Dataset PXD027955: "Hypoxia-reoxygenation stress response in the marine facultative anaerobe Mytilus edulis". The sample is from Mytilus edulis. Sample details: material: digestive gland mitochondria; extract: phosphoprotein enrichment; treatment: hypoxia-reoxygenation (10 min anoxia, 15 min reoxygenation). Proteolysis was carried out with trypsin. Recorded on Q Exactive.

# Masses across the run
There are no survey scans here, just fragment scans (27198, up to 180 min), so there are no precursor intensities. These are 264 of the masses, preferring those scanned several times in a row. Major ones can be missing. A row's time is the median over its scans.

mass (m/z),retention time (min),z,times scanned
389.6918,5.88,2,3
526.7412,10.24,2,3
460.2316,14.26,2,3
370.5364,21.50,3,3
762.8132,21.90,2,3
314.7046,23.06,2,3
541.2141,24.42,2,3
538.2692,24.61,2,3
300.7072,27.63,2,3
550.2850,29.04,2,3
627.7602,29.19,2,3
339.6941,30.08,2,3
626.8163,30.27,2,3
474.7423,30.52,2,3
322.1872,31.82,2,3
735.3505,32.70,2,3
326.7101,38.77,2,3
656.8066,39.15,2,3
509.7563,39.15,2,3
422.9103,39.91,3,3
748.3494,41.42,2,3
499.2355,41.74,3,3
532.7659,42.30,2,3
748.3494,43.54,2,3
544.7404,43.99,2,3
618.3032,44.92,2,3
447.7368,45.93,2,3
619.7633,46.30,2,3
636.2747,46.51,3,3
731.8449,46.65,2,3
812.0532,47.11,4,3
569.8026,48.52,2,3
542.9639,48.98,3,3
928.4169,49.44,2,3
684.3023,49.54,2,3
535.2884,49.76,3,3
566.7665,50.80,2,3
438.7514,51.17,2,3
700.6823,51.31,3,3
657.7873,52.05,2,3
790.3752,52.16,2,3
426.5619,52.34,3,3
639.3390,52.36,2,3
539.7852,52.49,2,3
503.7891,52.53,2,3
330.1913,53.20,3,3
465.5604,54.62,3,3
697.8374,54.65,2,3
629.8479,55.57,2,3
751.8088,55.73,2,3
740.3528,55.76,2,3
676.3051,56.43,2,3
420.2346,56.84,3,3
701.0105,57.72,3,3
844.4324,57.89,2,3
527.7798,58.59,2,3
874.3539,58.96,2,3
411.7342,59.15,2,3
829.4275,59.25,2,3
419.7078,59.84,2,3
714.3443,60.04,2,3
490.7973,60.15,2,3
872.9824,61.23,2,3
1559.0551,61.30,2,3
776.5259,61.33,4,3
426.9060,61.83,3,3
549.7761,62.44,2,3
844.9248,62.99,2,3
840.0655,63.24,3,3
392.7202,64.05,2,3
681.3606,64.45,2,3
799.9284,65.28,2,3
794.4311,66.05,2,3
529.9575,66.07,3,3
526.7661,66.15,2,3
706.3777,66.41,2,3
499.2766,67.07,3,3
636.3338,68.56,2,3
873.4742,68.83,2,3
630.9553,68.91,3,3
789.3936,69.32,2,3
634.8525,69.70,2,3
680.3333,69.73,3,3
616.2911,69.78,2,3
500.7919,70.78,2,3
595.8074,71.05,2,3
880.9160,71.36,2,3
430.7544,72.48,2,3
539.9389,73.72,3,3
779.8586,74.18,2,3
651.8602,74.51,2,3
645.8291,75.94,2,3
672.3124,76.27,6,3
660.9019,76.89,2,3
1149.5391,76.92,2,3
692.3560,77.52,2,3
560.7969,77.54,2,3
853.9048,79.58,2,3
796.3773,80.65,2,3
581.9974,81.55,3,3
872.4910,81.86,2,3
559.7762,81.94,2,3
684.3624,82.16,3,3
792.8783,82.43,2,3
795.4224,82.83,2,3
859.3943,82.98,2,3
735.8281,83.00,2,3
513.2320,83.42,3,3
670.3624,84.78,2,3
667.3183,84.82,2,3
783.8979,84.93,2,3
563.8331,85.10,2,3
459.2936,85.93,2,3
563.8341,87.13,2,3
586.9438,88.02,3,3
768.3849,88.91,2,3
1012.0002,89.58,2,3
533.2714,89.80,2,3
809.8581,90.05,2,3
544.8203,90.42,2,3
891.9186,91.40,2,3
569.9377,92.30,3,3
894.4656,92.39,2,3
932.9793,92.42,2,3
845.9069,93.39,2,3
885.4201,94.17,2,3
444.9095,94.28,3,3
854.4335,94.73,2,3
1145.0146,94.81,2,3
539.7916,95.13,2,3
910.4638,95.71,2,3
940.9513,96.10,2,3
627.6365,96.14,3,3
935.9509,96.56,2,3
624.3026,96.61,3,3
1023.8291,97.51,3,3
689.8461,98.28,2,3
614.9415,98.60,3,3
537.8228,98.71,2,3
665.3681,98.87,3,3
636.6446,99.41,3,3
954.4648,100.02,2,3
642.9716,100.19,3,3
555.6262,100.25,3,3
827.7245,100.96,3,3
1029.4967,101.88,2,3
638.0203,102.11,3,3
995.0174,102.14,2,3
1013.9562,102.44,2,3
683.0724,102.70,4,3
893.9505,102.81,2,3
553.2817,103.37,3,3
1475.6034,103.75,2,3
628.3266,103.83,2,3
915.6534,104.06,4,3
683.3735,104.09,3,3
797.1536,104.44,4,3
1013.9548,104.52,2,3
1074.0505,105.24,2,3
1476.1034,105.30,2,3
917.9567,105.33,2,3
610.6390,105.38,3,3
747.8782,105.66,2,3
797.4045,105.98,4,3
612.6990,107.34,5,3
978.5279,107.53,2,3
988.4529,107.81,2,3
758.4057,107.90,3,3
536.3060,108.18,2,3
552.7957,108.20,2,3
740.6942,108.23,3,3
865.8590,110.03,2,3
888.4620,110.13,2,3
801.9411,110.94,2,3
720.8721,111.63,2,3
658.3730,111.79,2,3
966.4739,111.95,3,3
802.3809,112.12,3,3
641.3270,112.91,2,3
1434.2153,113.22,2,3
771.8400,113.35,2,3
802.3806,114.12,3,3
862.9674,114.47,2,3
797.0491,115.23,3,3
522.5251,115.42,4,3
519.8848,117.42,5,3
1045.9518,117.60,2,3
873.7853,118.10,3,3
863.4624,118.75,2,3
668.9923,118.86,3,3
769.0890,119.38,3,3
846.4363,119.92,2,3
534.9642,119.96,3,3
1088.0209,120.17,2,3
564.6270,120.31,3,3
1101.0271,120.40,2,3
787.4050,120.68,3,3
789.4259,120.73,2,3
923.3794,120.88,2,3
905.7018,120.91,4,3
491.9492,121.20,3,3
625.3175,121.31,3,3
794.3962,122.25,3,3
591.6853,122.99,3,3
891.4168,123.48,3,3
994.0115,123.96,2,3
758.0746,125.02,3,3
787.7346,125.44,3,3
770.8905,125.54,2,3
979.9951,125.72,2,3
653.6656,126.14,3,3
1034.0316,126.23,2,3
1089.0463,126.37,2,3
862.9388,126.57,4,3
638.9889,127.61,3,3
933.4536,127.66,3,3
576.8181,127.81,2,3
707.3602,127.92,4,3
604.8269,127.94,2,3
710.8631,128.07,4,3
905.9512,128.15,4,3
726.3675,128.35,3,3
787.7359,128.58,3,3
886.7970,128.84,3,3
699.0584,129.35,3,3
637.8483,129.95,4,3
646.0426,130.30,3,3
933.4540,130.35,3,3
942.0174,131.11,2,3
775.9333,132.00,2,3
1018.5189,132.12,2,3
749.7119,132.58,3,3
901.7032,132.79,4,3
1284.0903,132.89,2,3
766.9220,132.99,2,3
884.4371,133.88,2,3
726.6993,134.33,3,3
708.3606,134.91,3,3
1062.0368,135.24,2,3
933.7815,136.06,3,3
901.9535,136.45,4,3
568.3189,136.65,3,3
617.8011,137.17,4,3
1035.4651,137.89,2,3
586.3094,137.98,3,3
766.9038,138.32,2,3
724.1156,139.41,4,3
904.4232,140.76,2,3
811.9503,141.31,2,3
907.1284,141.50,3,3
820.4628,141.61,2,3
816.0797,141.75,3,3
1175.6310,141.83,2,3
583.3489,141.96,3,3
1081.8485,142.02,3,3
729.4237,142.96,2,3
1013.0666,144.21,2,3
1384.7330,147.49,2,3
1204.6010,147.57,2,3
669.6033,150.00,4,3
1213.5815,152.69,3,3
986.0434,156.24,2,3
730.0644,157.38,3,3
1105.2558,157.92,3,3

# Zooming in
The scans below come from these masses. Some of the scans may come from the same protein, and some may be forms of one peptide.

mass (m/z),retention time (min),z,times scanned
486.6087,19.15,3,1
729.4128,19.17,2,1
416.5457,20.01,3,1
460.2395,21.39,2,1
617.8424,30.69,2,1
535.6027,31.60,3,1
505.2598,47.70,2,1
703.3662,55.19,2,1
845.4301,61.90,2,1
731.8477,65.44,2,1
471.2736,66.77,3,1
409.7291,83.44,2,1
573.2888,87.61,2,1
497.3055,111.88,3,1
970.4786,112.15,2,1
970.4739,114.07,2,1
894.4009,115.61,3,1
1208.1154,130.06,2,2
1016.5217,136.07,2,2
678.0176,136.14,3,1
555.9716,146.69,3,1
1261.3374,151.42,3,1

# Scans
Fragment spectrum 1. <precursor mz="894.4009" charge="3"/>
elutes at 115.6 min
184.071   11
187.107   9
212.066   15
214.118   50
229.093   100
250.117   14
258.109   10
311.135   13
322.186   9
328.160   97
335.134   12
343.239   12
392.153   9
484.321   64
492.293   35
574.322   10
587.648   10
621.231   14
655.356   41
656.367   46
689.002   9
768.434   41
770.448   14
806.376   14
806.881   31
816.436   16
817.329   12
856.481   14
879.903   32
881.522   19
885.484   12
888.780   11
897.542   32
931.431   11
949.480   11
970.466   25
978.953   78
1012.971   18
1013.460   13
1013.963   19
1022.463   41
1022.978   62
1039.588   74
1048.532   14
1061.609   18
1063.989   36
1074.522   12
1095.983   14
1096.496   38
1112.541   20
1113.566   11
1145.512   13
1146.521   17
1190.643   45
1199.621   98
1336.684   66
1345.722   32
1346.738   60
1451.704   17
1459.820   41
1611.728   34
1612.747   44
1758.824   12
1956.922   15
Assignment: VNNYM[Oxidation]SPTFC[Carbamidomethyl]DHC[Carbamidomethyl]GTLLYGLFR
Match probability: 0.99
Source protein: Protein kinase C (MEDL_32027, A0A8S3SD67)
Ion assignments:
  214.118 b2
  229.093 internal NN
  311.135 b3-NH3
  322.186 y2
  328.160 b3
  392.153 internal NNY
  492.293 y4
  621.231 b5-NH3
  655.356 y5
  768.434 y6
  806.376 y13²⁺
  879.903 y14²⁺
  881.522 y7
  978.953 y16²⁺
  1013.460 y17-H2O²⁺
  1013.963 y17-NH3²⁺
  1022.463 y17²⁺
  1039.588 y9
  1063.989 y18-CH4SO²⁺
  1095.983 y18²⁺
  1199.621 y10
  1336.684 y11
  1451.704 y12
  1611.728 y13
  1758.824 y14
  1956.922 y16

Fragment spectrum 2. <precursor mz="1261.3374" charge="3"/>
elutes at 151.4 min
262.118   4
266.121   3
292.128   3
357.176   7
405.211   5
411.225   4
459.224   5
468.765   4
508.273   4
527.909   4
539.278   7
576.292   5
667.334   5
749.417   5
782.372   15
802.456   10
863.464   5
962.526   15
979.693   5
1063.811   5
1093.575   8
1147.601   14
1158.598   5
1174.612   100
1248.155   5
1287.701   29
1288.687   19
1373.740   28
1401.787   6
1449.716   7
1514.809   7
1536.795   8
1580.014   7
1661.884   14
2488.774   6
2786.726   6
Assignment: VSSGQLPVNHQIIYQLQDVFNLLPDVNLQDFVK with an M+1 precursor
Match probability: 0.80
Runners-up: VSSGQLPVNHQIIYQLQ[Deamidated]DVFNLLPDVNLQDFVK (prob. 0.05)
Source protein: PSMD7 (MEDL_22434, A0A8S3RNU0)
Ion assignments (best match):
  262.118 internal FN
  266.121 internal HQ
  292.128 internal YQ
  357.176 internal LQD
  405.211 internal IYQ
  459.224 b5
  508.273 y4
  539.278 y9²⁺
  667.334 internal PDVNLQ
  749.417 y6
  863.464 y7
  962.526 y8
  1147.601 b11
  1174.612 y10
  1287.701 y11
  1373.740 b13
  1514.809 y13
  1536.795 b14
  1661.884 y14

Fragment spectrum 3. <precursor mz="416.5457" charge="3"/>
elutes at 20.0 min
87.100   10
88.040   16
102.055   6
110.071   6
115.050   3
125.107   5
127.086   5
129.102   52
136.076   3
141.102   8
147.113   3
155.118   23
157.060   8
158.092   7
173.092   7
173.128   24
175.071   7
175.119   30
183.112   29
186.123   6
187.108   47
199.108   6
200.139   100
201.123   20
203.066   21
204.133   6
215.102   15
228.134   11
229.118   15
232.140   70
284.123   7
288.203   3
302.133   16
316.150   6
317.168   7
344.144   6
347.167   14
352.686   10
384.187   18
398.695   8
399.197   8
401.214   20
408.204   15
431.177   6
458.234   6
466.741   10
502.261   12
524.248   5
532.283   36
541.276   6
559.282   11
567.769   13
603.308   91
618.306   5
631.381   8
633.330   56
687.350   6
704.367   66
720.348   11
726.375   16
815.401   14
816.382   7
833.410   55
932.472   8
Assignment: LSDVEATGKDGR
Match probability: 0.99
Source protein: Dihydrolipoamide acetyltransferase component of pyruvate dehydrogenase complex (MEDL_43426, A0A8S3TA35)
Ion assignments:
  88.040 imm D
  102.055 imm E
  158.092 y1-NH3
  173.092 internal AT
  173.128 a2
  175.071 internal SD-CO
  175.119 y1
  183.112 b2-H2O
  186.123 internal GK
  187.108 internal DV-CO
  201.123 b2
  203.066 internal SD
  215.102 internal DV
  229.118 internal VE
  232.140 y2
  284.123 internal SDV-H2O
  302.133 internal SDV
  316.150 b3
  317.168 y6²⁺
  344.144 internal DVE
  347.167 y3
  352.686 y7²⁺
  408.204 y8-H2O²⁺
  431.177 internal SDVE
  458.234 y4-NH3
  466.741 y9²⁺
  532.283 y5
  567.769 y11²⁺
  633.330 y6
  704.367 y7
  815.401 y8-H2O
  816.382 y8-NH3
  833.410 y8
  932.472 y9

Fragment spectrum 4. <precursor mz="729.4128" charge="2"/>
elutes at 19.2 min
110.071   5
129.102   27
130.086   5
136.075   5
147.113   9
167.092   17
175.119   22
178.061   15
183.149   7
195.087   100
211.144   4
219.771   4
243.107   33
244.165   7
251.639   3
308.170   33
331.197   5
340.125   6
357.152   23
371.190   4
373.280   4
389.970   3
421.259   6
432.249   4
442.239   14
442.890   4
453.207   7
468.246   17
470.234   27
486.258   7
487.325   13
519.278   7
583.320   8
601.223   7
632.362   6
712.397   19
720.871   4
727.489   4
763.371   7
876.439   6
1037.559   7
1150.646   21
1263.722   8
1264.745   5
Assignment: GHILYNKEDIKK
Match probability: 0.90
Source protein: TMED10 (MEDL_6858, A0A8S3QAN6)
Ion assignments:
  110.071 imm H
  129.102 y1-H2O
  130.086 y1-NH3
  136.075 imm Y
  147.113 y1
  167.092 a2
  195.087 b2
  308.170 b3
  421.259 b4
  486.258 internal KEDI
  519.278 y8²⁺
  632.362 y5
  1037.559 y8
  1150.646 y9
  1263.722 y10

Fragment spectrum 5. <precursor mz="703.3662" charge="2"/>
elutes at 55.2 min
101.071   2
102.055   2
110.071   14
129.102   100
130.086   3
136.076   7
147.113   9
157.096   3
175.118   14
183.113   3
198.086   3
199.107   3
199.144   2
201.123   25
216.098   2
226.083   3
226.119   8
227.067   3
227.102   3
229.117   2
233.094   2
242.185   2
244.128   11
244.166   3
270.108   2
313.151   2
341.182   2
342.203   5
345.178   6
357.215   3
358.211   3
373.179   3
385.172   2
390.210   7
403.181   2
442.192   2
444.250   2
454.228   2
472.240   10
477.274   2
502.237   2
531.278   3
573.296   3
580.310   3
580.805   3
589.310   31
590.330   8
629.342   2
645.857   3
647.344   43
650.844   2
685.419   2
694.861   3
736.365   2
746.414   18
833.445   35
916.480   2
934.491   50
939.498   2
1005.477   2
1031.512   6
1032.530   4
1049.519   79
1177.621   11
Assignment: DIKDTSVGSLSQR
Match probability: 0.99
Source protein: PSMD7 (MEDL_22434, A0A8S3RNU0)
Ion assignments:
  101.071 imm Q
  129.102 internal VG-CO
  157.096 internal VG
  175.118 y1
  198.086 internal SQ-H2O
  201.123 a2
  216.098 internal SQ
  229.117 b2
  242.185 internal IK
  244.128 internal KD
  345.178 internal KDT
  357.215 b3
  373.179 y3-NH3
  390.210 y3
  403.181 internal DTSV
  454.228 b4-H2O
  472.240 b4
  580.310 y11-H2O²⁺
  589.310 y11²⁺
  590.330 y5
  629.342 y6-H2O
  645.857 y12²⁺
  647.344 y6
  746.414 y7
  833.445 y8
  916.480 y9-H2O
  934.491 y9
  1031.512 y10-H2O
  1049.519 y10
  1177.621 y11

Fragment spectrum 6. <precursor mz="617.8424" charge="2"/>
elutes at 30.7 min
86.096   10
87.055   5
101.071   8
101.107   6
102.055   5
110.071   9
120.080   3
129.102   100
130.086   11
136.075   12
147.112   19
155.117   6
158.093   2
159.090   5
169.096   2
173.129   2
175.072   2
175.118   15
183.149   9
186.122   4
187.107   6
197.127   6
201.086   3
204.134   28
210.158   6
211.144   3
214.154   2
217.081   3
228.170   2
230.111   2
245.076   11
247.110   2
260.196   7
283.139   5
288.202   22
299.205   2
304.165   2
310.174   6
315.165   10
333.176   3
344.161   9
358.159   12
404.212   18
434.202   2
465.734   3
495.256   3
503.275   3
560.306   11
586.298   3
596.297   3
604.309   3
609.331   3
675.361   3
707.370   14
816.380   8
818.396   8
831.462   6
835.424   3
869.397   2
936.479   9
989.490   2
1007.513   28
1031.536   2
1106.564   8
Assignment: KVATQFGVAEGK
Match probability: 0.99
Source protein: ATPeF0F6 (MEDL_19909, A0A8S3R897)
Ion assignments:
  101.071 imm Q
  101.107 a1
  102.055 imm E
  120.080 imm F
  129.102 y1-H2O
  130.086 y1-NH3
  147.112 y1
  186.122 y2-H2O
  187.107 y2-NH3
  201.086 internal AE
  204.134 y2
  210.158 b2-H2O
  211.144 b2-NH3
  228.170 b2
  230.111 internal TQ
  299.205 b3
  304.165 internal FGV
  315.165 y3-H2O
  333.176 y3
  404.212 y4
  434.202 internal TQFG
  495.256 y10-H2O²⁺
  503.275 y5
  560.306 y6
  609.331 parent-NH3²⁺
  707.370 y7
  818.396 y8-NH3
  831.462 b8
  835.424 y8
  936.479 y9
  989.490 y10-H2O
  1007.513 y10
  1031.536 b10
  1106.564 y11

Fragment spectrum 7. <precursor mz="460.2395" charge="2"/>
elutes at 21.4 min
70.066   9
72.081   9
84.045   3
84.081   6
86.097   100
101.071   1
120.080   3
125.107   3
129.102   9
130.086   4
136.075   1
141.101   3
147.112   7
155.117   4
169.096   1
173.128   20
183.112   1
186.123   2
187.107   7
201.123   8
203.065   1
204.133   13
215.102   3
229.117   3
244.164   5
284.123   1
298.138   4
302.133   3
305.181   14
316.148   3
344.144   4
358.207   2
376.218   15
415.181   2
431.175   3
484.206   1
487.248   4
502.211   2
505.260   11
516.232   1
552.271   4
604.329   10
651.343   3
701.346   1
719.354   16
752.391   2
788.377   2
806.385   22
Against scan 3, this peptide measures about 328.15 Da lighter. Shared peaks include scan 3's b2 and b3. Shifted by that mass: scan 3's y5 to 204.133 (y2 here), y6 to 305.181 (y3 here), y7 to 376.218 (y4 here), y8 to 505.260 (y5 here), y9 to 604.329 (y6 here).
Assignment: LSDVEATGK
Match probability: 0.99
Source protein: Dihydrolipoamide acetyltransferase component of pyruvate dehydrogenase complex (MEDL_43426, A0A8S3TA35)
Ion assignments:
  72.081 imm V
  84.045 imm E-H2O
  84.081 imm K-NH3
  86.097 imm L/I
  129.102 y1-H2O
  130.086 y1-NH3
  147.112 y1
  173.128 a2
  183.112 b2-H2O
  186.123 y2-H2O
  187.107 y2-NH3
  201.123 b2
  203.065 internal SD
  204.133 y2
  215.102 internal DV
  229.117 internal VE
  284.123 internal SDV-H2O
  298.138 b3-H2O
  302.133 internal SDV
  305.181 y3
  316.148 b3
  344.144 internal DVE
  358.207 y4-H2O
  376.218 y4
  415.181 internal DVEA
  431.175 internal SDVE
  487.248 y5-H2O
  505.260 y5
  604.329 y6
  701.346 y7-H2O
  719.354 y7
  788.377 y8-H2O
  806.385 y8

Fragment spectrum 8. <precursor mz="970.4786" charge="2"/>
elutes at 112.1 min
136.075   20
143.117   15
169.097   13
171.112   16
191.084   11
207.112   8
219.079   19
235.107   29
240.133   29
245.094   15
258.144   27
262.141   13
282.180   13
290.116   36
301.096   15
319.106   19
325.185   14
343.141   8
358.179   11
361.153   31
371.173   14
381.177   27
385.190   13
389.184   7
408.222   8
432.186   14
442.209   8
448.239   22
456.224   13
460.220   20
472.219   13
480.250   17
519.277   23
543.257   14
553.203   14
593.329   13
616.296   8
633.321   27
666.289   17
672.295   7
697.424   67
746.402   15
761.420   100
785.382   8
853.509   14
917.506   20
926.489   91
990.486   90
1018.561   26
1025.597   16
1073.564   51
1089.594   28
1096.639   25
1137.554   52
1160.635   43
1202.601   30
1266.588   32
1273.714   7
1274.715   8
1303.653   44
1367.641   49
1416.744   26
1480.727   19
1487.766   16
Assignment: AVSMALTEFPM[Oxidation]LNASVDK
Match probability: 0.99
Source protein: Dihydrolipoamide acetyltransferase component of pyruvate dehydrogenase complex (MEDL_43426, A0A8S3TA35)
Ion assignments:
  143.117 a2
  171.112 b2
  240.133 b3-H2O
  258.144 b3
  262.141 y2
  290.116 internal SMA
  358.179 internal PM[Oxidation]L
  371.173 b4-H2O
  389.184 b4
  442.209 b5-H2O
  448.239 y4
  460.220 b5
  472.219 internal PM[Oxidation]LN
  519.277 y5
  543.257 internal PM[Oxidation]LNA
  616.296 y6-NH3
  633.321 y6
  746.402 y7
  785.382 b8-H2O
  926.489 y9-CH4SO
  990.486 y9
  1073.564 y10-CH4SO
  1137.554 y10
  1202.601 y11-CH4SO
  1266.588 y11
  1303.653 y12-CH4SO
  1367.641 y12
  1480.727 y13
  1487.766 y14-CH4SO
Apparently also in the isolation window: YAIC[Carbamidomethyl]SAIAATGVPALVM[Oxidation]SK (2+), giving b2 235.107, y3 381.177, y4 480.250, y5 593.329, b6 666.289, y7 761.420, y9 917.506, y10 1018.561, y11 1089.594, y12 1160.635, y13 1273.714

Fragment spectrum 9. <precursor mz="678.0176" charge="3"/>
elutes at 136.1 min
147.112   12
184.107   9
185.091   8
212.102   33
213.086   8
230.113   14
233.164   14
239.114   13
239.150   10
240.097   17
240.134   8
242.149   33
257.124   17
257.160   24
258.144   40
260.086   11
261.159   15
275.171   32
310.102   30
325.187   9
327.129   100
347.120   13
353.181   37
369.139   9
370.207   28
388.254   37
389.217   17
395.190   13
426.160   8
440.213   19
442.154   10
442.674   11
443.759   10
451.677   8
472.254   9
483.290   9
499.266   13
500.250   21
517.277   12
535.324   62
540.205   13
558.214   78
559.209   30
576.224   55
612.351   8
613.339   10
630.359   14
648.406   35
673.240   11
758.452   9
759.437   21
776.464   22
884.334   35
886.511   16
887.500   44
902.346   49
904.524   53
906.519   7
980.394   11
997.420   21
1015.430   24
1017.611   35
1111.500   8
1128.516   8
Assignment: QTSSGDPNDLIQQLFIQK
Match probability: 0.99
Source protein: ATPeF0F6 (MEDL_19909, A0A8S3R897)
Ion assignments:
  147.112 y1
  212.102 b2-H2O
  213.086 b2-NH3
  230.113 b2
  233.164 internal LF-CO
  242.149 internal IQ
  257.124 internal QQ
  257.160 y2-H2O
  258.144 y2-NH3
  260.086 internal SGD
  261.159 internal LF
  275.171 y2
  327.129 internal DPN
  347.120 internal SSGD
  370.207 internal IQQ
  388.254 y3
  389.217 internal QLF
  440.213 internal PNDL
  442.154 internal DPND
  483.290 internal LIQQ
  517.277 internal QQLF
  535.324 y4
  558.214 b6-H2O
  576.224 b6
  648.406 y5
  759.437 y6-NH3
  776.464 y6
  884.334 b9-H2O
  887.500 y7-NH3
  902.346 b9
  904.524 y7
  997.420 b10-H2O
  1015.430 b10
  1017.611 y8
  1128.516 b11

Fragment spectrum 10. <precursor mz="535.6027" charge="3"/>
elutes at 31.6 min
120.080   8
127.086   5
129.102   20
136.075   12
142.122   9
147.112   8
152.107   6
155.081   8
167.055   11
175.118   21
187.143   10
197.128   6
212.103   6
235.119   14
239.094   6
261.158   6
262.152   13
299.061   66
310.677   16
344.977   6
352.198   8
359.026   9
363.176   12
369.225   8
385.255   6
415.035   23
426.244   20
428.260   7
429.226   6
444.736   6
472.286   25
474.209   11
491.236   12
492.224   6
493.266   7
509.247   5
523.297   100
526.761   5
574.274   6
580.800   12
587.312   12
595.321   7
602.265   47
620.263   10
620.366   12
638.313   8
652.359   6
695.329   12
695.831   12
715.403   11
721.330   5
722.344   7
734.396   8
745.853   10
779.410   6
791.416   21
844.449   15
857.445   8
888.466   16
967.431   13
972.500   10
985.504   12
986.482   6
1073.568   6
Assignment: EGAPHQPPGGGPPGPPR
Match probability: 0.99
Source protein: Protein kinase C (MEDL_32027, A0A8S3SD67)
Ion assignments:
  175.118 y1
  212.103 internal PGG
  262.152 y5²⁺
  310.677 y6²⁺
  352.198 y3-NH3
  363.176 internal PHQ
  369.225 y3
  426.244 y4
  444.736 y10²⁺
  474.209 b5-H2O
  492.224 b5
  493.266 y11²⁺
  523.297 y5
  602.265 b6-H2O
  734.396 y8
  791.416 y9
  888.466 y10
  967.431 b11-H2O
  985.504 y11

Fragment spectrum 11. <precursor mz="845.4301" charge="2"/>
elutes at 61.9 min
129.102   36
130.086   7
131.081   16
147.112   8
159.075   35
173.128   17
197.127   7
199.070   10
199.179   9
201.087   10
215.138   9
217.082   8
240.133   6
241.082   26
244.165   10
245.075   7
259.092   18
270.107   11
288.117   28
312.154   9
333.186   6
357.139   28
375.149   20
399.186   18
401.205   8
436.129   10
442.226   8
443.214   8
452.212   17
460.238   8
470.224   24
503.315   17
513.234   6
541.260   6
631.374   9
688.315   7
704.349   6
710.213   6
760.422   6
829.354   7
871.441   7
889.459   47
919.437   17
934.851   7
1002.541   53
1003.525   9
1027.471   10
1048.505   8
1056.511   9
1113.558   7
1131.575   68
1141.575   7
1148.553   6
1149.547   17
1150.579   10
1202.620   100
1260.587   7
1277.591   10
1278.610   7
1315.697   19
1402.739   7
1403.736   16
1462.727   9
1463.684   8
Assignment: SAESLAEIEEQEKVK
Match probability: 0.99
Source protein: Vitelline envelope sperm lysin receptor C-terminal domain-containing protein (MEDL_50908, A0A8S3U4Q1)
Ion assignments:
  129.102 y1-H2O
  130.086 y1-NH3
  131.081 a2
  147.112 y1
  159.075 b2
  199.070 internal ES-H2O
  201.087 internal AE
  217.082 internal ES
  241.082 internal EE-H2O
  259.092 internal EE
  270.107 b3-H2O
  288.117 b3
  357.139 b4-H2O
  375.149 b4
  443.214 internal AEIE
  470.224 b5-H2O
  503.315 y4
  541.260 b6-H2O
  631.374 y5
  688.315 b7
  760.422 y6
  871.441 y7-H2O
  889.459 y7
  1002.541 y8
  1131.575 y9
  1202.620 y10
  1315.697 y11
  1402.739 y12

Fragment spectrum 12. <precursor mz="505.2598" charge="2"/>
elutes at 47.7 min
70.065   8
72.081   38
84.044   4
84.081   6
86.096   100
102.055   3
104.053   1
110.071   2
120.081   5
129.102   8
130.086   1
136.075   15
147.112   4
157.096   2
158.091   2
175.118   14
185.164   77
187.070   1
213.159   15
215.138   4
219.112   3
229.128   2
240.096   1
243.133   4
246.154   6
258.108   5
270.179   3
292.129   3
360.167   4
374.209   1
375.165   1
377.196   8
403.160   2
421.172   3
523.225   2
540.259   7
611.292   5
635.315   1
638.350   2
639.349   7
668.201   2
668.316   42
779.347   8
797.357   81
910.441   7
Assignment: VIEGAYMAR
Match probability: 0.99
Source protein: Dihydrolipoamide acetyltransferase component of pyruvate dehydrogenase complex (MEDL_43426, A0A8S3TA35)
Ion assignments:
  72.081 imm V
  84.044 imm E-H2O
  86.096 imm L/I
  102.055 imm E
  104.053 imm M
  136.075 imm Y
  158.091 y1-NH3
  175.118 y1
  185.164 a2
  187.070 internal EG
  213.159 b2
  215.138 internal IE-CO
  229.128 y2-NH3
  240.096 internal EGA-H2O
  243.133 internal IE
  246.154 y2
  258.108 internal EGA
  292.129 internal GAY
  360.167 y3-NH3
  377.196 y3
  421.172 internal EGAY
  540.259 y4
  611.292 y5
  668.316 y6
  779.347 y7-H2O
  797.357 y7
  910.441 y8

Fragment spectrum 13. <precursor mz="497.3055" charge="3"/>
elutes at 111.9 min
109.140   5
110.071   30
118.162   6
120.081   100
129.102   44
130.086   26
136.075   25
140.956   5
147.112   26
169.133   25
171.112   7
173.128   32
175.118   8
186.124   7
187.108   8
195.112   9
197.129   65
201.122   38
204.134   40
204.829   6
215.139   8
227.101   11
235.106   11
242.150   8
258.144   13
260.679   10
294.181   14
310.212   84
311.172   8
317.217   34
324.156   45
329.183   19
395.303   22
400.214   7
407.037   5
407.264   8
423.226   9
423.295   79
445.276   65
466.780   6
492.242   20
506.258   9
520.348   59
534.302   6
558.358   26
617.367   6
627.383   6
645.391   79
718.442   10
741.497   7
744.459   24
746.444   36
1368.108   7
Assignment: PVILPPEVSIGALGK
Match probability: 0.99
Source protein: Dihydrolipoamide acetyltransferase component of pyruvate dehydrogenase complex (MEDL_43426, A0A8S3TA35)
Ion assignments:
  129.102 y1-H2O
  130.086 y1-NH3
  147.112 y1
  169.133 a2
  171.112 internal IG
  173.128 internal SI-CO
  186.124 y2-H2O
  187.108 y2-NH3
  195.112 internal PP
  197.129 b2
  201.122 internal SI
  204.134 y2
  227.101 internal PE
  242.150 internal IGA
  258.144 internal SIG
  310.212 b3
  317.217 y3
  324.156 internal PPE
  329.183 internal SIGA
  395.303 a4
  423.295 b4
  445.276 y5
  520.348 b5
  534.302 y11²⁺
  558.358 y6
  627.383 y7-H2O
  645.391 y7
  718.442 a7
  744.459 y8
  746.444 b7

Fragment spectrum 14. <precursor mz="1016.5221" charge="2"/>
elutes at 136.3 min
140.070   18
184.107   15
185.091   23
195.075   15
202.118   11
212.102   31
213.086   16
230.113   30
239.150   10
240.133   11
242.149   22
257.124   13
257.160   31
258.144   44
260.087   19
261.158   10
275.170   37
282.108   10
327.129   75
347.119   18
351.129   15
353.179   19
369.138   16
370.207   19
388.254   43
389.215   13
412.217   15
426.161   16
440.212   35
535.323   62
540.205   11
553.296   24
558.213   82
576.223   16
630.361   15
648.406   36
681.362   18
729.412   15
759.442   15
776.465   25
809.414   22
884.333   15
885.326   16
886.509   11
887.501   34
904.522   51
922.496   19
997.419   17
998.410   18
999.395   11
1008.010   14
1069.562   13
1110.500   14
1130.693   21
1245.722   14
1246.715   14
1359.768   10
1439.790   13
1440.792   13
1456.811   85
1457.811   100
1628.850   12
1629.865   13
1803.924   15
The same neutral mass as scan 9, in a different charge state and at about the same time. The peaks in common include scan 9's b2, b6, y2, y3, y4, y5, y6 and y7.
Assignment: QTSSGDPNDLIQQLFIQK
Match probability: 0.99
Source protein: ATPeF0F6 (MEDL_19909, A0A8S3R897)
Ion assignments:
  202.118 a2
  212.102 b2-H2O
  213.086 b2-NH3
  230.113 b2
  242.149 internal IQ
  257.124 internal QQ
  257.160 y2-H2O
  258.144 y2-NH3
  260.087 internal SGD
  261.158 internal LF
  275.170 y2
  327.129 internal DPN
  347.119 internal SSGD
  370.207 internal IQQ
  388.254 y3
  389.215 internal QLF
  440.212 internal PNDL
  535.323 y4
  553.296 internal PNDLI
  558.213 b6-H2O
  576.223 b6
  648.406 y5
  759.442 y6-NH3
  776.465 y6
  884.333 b9-H2O
  885.326 b9-NH3
  887.501 y7-NH3
  904.522 y7
  997.419 b10-H2O
  998.410 b10-NH3
  1008.010 parent-NH3²⁺
  1110.500 b11-H2O
  1130.693 y9
  1245.722 y10
  1246.715 y10 13C
  1359.768 y11
  1439.790 y12-NH3
  1440.792 y12-NH3 13C
  1456.811 y12
  1457.811 y12 13C
  1628.850 y14
  1629.865 y14 13C

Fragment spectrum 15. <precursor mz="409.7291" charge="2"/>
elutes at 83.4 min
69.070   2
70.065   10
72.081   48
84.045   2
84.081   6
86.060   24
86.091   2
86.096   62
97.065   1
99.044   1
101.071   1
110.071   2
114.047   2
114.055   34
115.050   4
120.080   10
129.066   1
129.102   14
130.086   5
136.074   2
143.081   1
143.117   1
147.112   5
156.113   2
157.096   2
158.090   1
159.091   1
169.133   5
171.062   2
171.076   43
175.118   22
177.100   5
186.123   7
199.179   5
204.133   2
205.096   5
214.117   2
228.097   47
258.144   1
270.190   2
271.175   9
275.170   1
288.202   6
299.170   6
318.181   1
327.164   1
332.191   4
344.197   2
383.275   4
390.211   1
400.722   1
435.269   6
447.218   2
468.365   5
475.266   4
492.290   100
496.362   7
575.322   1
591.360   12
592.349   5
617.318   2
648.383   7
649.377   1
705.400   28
Assignment: [Acetyl]-AGGVGFIR
Match probability: 0.99
Source protein: Protein kinase C (MEDL_32027, A0A8S3SD67)
Ion assignments:
  72.081 imm V
  86.060 a1
  86.096 imm L/I
  114.055 b1
  115.050 internal GG
  120.080 imm F
  129.102 internal GV-CO
  143.081 a2
  157.096 internal GV
  158.090 y1-NH3
  171.076 b2
  175.118 y1
  177.100 internal GF-CO
  205.096 internal GF
  214.117 internal GGV
  228.097 b3
  270.190 y2-H2O
  271.175 y2-NH3
  288.202 y2
  299.170 a4
  318.181 internal GFI
  327.164 b4
  400.722 parent-H2O²⁺
  435.269 y3
  475.266 y4-NH3
  492.290 y4
  591.360 y5
  648.383 y6
  705.400 y7

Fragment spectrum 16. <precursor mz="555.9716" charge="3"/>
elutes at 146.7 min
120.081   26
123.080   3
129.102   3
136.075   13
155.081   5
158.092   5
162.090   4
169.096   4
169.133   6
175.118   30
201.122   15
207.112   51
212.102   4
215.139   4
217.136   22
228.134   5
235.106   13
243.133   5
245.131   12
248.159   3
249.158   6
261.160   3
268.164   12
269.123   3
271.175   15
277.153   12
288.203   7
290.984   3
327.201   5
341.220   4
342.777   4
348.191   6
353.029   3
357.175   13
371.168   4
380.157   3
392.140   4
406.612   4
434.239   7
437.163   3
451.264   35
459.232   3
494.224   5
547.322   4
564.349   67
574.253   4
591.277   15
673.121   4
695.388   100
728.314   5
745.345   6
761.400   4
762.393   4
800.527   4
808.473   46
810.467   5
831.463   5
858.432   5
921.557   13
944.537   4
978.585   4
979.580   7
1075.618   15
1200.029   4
Assignment: SFLENPGLIMLYLR
Match probability: 0.99
Source protein: Dihydrolipoamide acetyltransferase component of pyruvate dehydrogenase complex (MEDL_43426, A0A8S3TA35)
Ion assignments:
  120.081 imm F
  136.075 imm Y
  155.081 internal PG
  158.092 y1-NH3
  175.118 y1
  207.112 a2
  212.102 internal NP
  215.139 internal LE-CO
  217.136 internal IM-CO
  235.106 b2
  243.133 internal LE
  245.131 internal IM
  249.158 internal LY-CO
  261.160 internal FL
  268.164 internal PGL
  269.123 internal NPG
  271.175 y2-NH3
  277.153 internal LY
  288.203 y2
  348.191 b3
  357.175 internal LEN
  434.239 y3-NH3
  451.264 y3
  547.322 y4-NH3
  564.349 y4
  574.253 b5-NH3
  591.277 b5
  695.388 y5
  728.314 b7-NH3
  745.345 b7
  808.473 y6
  858.432 b8
  921.557 y7
  978.585 y8
  1075.618 y9

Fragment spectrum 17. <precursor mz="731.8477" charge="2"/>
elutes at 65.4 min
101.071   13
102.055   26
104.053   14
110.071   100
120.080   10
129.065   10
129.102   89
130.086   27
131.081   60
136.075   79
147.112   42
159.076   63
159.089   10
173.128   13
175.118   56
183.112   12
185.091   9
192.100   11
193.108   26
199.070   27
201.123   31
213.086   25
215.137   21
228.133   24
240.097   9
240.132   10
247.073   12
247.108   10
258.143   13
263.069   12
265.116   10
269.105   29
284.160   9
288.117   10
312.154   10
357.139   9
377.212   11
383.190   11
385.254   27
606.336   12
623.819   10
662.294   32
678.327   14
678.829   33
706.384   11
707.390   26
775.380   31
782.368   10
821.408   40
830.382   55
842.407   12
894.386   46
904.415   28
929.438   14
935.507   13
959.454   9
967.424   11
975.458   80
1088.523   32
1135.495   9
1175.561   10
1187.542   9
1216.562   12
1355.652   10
Relative to scan 11, this peptide measures about 227.16 Da lighter. The peaks in common include that scan's b2, b3 and y1. Shifted by that mass: that scan's y7 to 662.294 (y5 here), y8 to 775.380 (y6 here), y9 to 904.415 (y7 here), y10 to 975.458 (y8 here), y12 to 1175.561 (y10 here).
Assignment: SAESLAEIEEQEK
Match probability: 0.99
Source protein: Vitelline envelope sperm lysin receptor C-terminal domain-containing protein (MEDL_50908, A0A8S3U4Q1)
Ion assignments:
  101.071 imm Q
  102.055 imm E
  129.102 y1-H2O
  130.086 y1-NH3
  131.081 a2
  147.112 y1
  159.076 b2
  258.143 y2-H2O
  288.117 b3
  357.139 b4-H2O
  662.294 y5
  775.380 y6
  904.415 y7
  975.458 y8
  1175.561 y10
  1187.542 b11

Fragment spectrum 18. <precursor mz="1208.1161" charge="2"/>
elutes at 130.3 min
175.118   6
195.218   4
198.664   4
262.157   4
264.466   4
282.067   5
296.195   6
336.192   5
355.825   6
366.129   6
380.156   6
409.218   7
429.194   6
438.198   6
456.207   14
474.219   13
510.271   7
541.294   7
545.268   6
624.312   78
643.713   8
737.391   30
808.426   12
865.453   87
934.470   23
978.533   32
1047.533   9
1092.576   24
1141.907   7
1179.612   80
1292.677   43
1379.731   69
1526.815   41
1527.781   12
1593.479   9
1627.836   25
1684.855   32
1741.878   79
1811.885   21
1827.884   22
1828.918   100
Assignment: LGTSDLSGGTFSLSNIGAIGGTYAR
Match probability: 0.99
Source protein: Dihydrolipoamide acetyltransferase component of pyruvate dehydrogenase complex (MEDL_43426, A0A8S3TA35)
Ion assignments:
  175.118 y1
  409.218 y3
  456.207 b5-H2O
  474.219 b5
  510.271 y4
  624.312 y6
  737.391 y7
  808.426 y8
  865.453 y9
  978.533 y10
  1092.576 y11
  1179.612 y12
  1292.677 y13
  1379.731 y14
  1526.815 y15
  1627.836 y16
  1684.855 y17
  1741.878 y18
  1811.885 y19-NH3
  1828.918 y19

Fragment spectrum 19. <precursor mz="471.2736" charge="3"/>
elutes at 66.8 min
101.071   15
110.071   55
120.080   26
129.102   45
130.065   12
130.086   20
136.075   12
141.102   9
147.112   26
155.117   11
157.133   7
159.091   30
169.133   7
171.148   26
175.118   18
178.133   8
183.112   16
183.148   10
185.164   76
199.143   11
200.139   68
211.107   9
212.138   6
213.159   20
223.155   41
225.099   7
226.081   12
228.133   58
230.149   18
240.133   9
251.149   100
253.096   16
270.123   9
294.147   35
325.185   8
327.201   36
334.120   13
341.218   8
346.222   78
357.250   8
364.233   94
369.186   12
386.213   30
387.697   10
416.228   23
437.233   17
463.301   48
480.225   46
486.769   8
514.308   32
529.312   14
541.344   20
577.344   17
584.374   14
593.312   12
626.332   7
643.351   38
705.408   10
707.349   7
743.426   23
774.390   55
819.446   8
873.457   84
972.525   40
Assignment: VINLVVMEKPNR
Match probability: 0.99
Source protein: Protein kinase C (MEDL_32027, A0A8S3SD67)
Ion assignments:
  175.118 y1
  185.164 a2
  213.159 b2
  327.201 b3
  341.218 internal INL
  369.186 y3-NH3
  386.213 y3
  387.697 y6²⁺
  437.233 y7²⁺
  486.769 y8²⁺
  514.308 y4
  643.351 y5
  774.390 y6
  873.457 y7
  972.525 y8
Apparently also in the isolation window: HLIVNQNIWM[Oxidation]K (3+), giving y1 147.112, b2 251.149, y2 294.147, b3 364.233, b4 463.301, y3 480.225, b5 577.344, y4 593.312, y5 707.349, b7 819.446

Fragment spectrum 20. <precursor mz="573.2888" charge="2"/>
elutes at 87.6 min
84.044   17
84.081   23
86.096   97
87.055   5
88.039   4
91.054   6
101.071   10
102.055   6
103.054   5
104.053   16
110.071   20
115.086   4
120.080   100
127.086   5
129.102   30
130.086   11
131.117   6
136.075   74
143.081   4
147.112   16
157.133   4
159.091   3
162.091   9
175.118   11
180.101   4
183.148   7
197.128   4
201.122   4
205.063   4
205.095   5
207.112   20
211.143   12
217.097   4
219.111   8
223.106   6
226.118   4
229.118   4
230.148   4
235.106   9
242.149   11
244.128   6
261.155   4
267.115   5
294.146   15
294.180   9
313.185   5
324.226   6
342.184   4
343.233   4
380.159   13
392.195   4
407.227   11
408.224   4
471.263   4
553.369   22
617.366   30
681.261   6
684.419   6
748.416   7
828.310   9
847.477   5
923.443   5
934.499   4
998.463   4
Assignment: FSYMPIIM[Oxidation]K
Match probability: 0.99
Source protein: Dihydrolipoamide acetyltransferase component of pyruvate dehydrogenase complex (MEDL_43426, A0A8S3TA35)
Ion assignments:
  84.081 imm K-NH3
  86.096 imm L/I
  104.053 imm M
  120.080 imm F
  129.102 y1-H2O
  130.086 y1-NH3
  136.075 imm Y
  147.112 y1
  183.148 internal PI-CO
  207.112 a2
  211.143 internal PI
  217.097 b2-H2O
  230.148 y2-CH4SO
  235.106 b2
  294.146 y2
  324.226 internal PII
  342.184 internal MPI
  343.233 y3-CH4SO
  380.159 b3-H2O
  407.227 y3
  471.263 internal PIIM[Oxidation]
  553.369 y5-CH4SO
  617.366 y5
  934.499 y8-CH4SO

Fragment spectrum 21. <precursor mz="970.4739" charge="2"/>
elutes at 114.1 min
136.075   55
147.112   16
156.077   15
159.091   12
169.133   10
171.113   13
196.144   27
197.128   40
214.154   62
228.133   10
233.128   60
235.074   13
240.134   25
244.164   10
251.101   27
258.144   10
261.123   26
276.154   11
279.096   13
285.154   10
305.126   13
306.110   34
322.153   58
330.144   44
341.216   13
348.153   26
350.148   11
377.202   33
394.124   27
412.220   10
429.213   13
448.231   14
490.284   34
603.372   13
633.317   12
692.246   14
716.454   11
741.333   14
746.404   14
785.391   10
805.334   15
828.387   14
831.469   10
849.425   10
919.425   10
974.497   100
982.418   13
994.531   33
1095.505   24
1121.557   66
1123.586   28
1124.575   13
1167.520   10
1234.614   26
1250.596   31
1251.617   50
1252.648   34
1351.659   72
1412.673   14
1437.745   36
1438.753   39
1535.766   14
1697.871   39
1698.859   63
Same precursor as scan 8, but 2 min later. A modification may sit on another residue here, which would move the fragments between the two sites. The peaks in common include scan 8's b2, b3, y6 and y7.
Assignment: AVSM[Oxidation]ALTEFPMLNASVDK
Match probability: 0.99
Source protein: Dihydrolipoamide acetyltransferase component of pyruvate dehydrogenase complex (MEDL_43426, A0A8S3TA35)
Ion assignments:
  147.112 y1
  171.113 b2
  240.134 b3-H2O
  258.144 b3
  306.110 internal SM[Oxidation]A
  412.220 b5-CH4SO
  633.317 y6
  746.404 y7
  974.497 y9
  1121.557 y10
  1250.596 y11
  1351.659 y12
  1535.766 y14

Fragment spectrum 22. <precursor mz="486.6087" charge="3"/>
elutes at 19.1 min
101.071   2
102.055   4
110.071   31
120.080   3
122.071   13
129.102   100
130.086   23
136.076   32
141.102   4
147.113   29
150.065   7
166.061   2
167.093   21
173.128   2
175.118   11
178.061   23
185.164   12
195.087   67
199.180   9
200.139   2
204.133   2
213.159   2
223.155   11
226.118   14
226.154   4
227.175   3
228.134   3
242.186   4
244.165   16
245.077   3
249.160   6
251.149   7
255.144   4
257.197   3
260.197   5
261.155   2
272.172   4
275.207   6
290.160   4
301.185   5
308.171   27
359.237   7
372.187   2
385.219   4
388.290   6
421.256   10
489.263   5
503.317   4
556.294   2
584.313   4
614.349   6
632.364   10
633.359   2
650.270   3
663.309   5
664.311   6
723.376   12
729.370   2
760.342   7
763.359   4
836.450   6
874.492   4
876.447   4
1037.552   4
The same neutral mass as scan 4, in a different charge state and at about the same time. The peaks in common include scan 4's b2, b3, b4, y1, y5 and y8.
Assignment: GHILYNKEDIKK
Match probability: 0.99
Source protein: TMED10 (MEDL_6858, A0A8S3QAN6)
Ion assignments:
  102.055 imm E
  110.071 imm H
  129.102 y1-H2O
  130.086 y1-NH3
  136.076 imm Y
  147.113 y1
  167.093 a2
  195.087 b2
  199.180 internal IL-CO
  223.155 internal HI-CO
  227.175 internal IL
  242.186 internal IK
  245.077 internal ED
  251.149 internal HI
  257.197 y2-H2O
  275.207 y2
  290.160 b3-H2O
  308.171 b3
  372.187 internal NKE
  388.290 y3
  421.256 b4
  503.317 y4
  584.313 b5
  614.349 y5-H2O
  632.364 y5
  874.492 y7
  1037.552 y8

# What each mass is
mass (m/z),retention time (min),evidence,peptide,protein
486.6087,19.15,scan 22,GHILYNKEDIKK,TMED10 (A0A8S3QAN6)
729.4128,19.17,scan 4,GHILYNKEDIKK,TMED10 (A0A8S3QAN6)
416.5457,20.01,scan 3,LSDVEATGKDGR,Dihydrolipoamide acetyltransferase component of pyruvate dehydrogenase complex (A0A8S3TA35)
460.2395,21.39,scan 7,LSDVEATGK,Dihydrolipoamide acetyltransferase component of pyruvate dehydrogenase complex (A0A8S3TA35)
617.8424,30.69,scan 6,KVATQFGVAEGK,ATPeF0F6 (A0A8S3R897)
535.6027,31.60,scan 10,EGAPHQPPGGGPPGPPR,Protein kinase C (A0A8S3SD67)
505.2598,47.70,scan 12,VIEGAYMAR,Dihydrolipoamide acetyltransferase component of pyruvate dehydrogenase complex (A0A8S3TA35)
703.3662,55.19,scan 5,DIKDTSVGSLSQR,PSMD7 (A0A8S3RNU0)
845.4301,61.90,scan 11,SAESLAEIEEQEKVK,Vitelline envelope sperm lysin receptor C-terminal domain-containing protein (A0A8S3U4Q1)
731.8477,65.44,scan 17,SAESLAEIEEQEK,Vitelline envelope sperm lysin receptor C-terminal domain-containing protein (A0A8S3U4Q1)
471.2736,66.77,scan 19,VINLVVMEKPNR,Protein kinase C (A0A8S3SD67)
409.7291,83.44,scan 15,[Acetyl]-AGGVGFIR,Protein kinase C (A0A8S3SD67)
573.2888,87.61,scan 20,FSYMPIIM[Oxidation]K,Dihydrolipoamide acetyltransferase component of pyruvate dehydrogenase complex (A0A8S3TA35)
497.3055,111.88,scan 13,PVILPPEVSIGALGK,Dihydrolipoamide acetyltransferase component of pyruvate dehydrogenase complex (A0A8S3TA35)
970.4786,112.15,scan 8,AVSMALTEFPM[Oxidation]LNASVDK,Dihydrolipoamide acetyltransferase component of pyruvate dehydrogenase complex (A0A8S3TA35)
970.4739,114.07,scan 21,AVSM[Oxidation]ALTEFPMLNASVDK,Dihydrolipoamide acetyltransferase component of pyruvate dehydrogenase complex (A0A8S3TA35)
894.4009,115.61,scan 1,VNNYM[Oxidation]SPTFC[Carbamidomethyl]DHC[Carbamidomethyl]GTLLYGLFR,Protein kinase C (A0A8S3SD67)
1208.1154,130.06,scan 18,LGTSDLSGGTFSLSNIGAIGGTYAR,Dihydrolipoamide acetyltransferase component of pyruvate dehydrogenase complex (A0A8S3TA35)
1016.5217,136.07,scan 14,QTSSGDPNDLIQQLFIQK,ATPeF0F6 (A0A8S3R897)
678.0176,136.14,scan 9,QTSSGDPNDLIQQLFIQK,ATPeF0F6 (A0A8S3R897)
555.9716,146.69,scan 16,SFLENPGLIMLYLR,Dihydrolipoamide acetyltransferase component of pyruvate dehydrogenase complex (A0A8S3TA35)
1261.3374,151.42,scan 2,VSSGQLPVNHQIIYQLQDVFNLLPDVNLQDFVK with an M+1 precursor (uncertain),PSMD7 (A0A8S3RNU0)

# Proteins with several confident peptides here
- Scans 1, 10, 15 and 19: 4 peptides of Protein kinase C (MEDL_32027, A0A8S3SD67). These scans cover residues 2-9, 73-84, 239-260 and 362-378 of its 713 residues.
- Scans 2 and 5: 2 peptides of PSMD7 (MEDL_22434, A0A8S3RNU0). These scans cover residues 103-115 and 140-172 of its 258 residues.
- Scans 3, 7, 8, 12, 13, 16, 18, 20 and 21: 8 peptides of Dihydrolipoamide acetyltransferase component of pyruvate dehydrogenase complex (MEDL_43426, A0A8S3TA35). These scans cover residues 193-204, 316-342, 397-436, 465-473 and 480-493 of its 493 residues.
- Scans 6, 9 and 14: 2 peptides of ATPeF0F6 (MEDL_19909, A0A8S3R897). These scans cover residues 229-246 and 278-289 of its 348 residues.
- Scans 11 and 17: 2 peptides of Vitelline envelope sperm lysin receptor C-terminal domain-containing protein (MEDL_50908, A0A8S3U4Q1). These scans cover residues 317-331 of its 408 residues.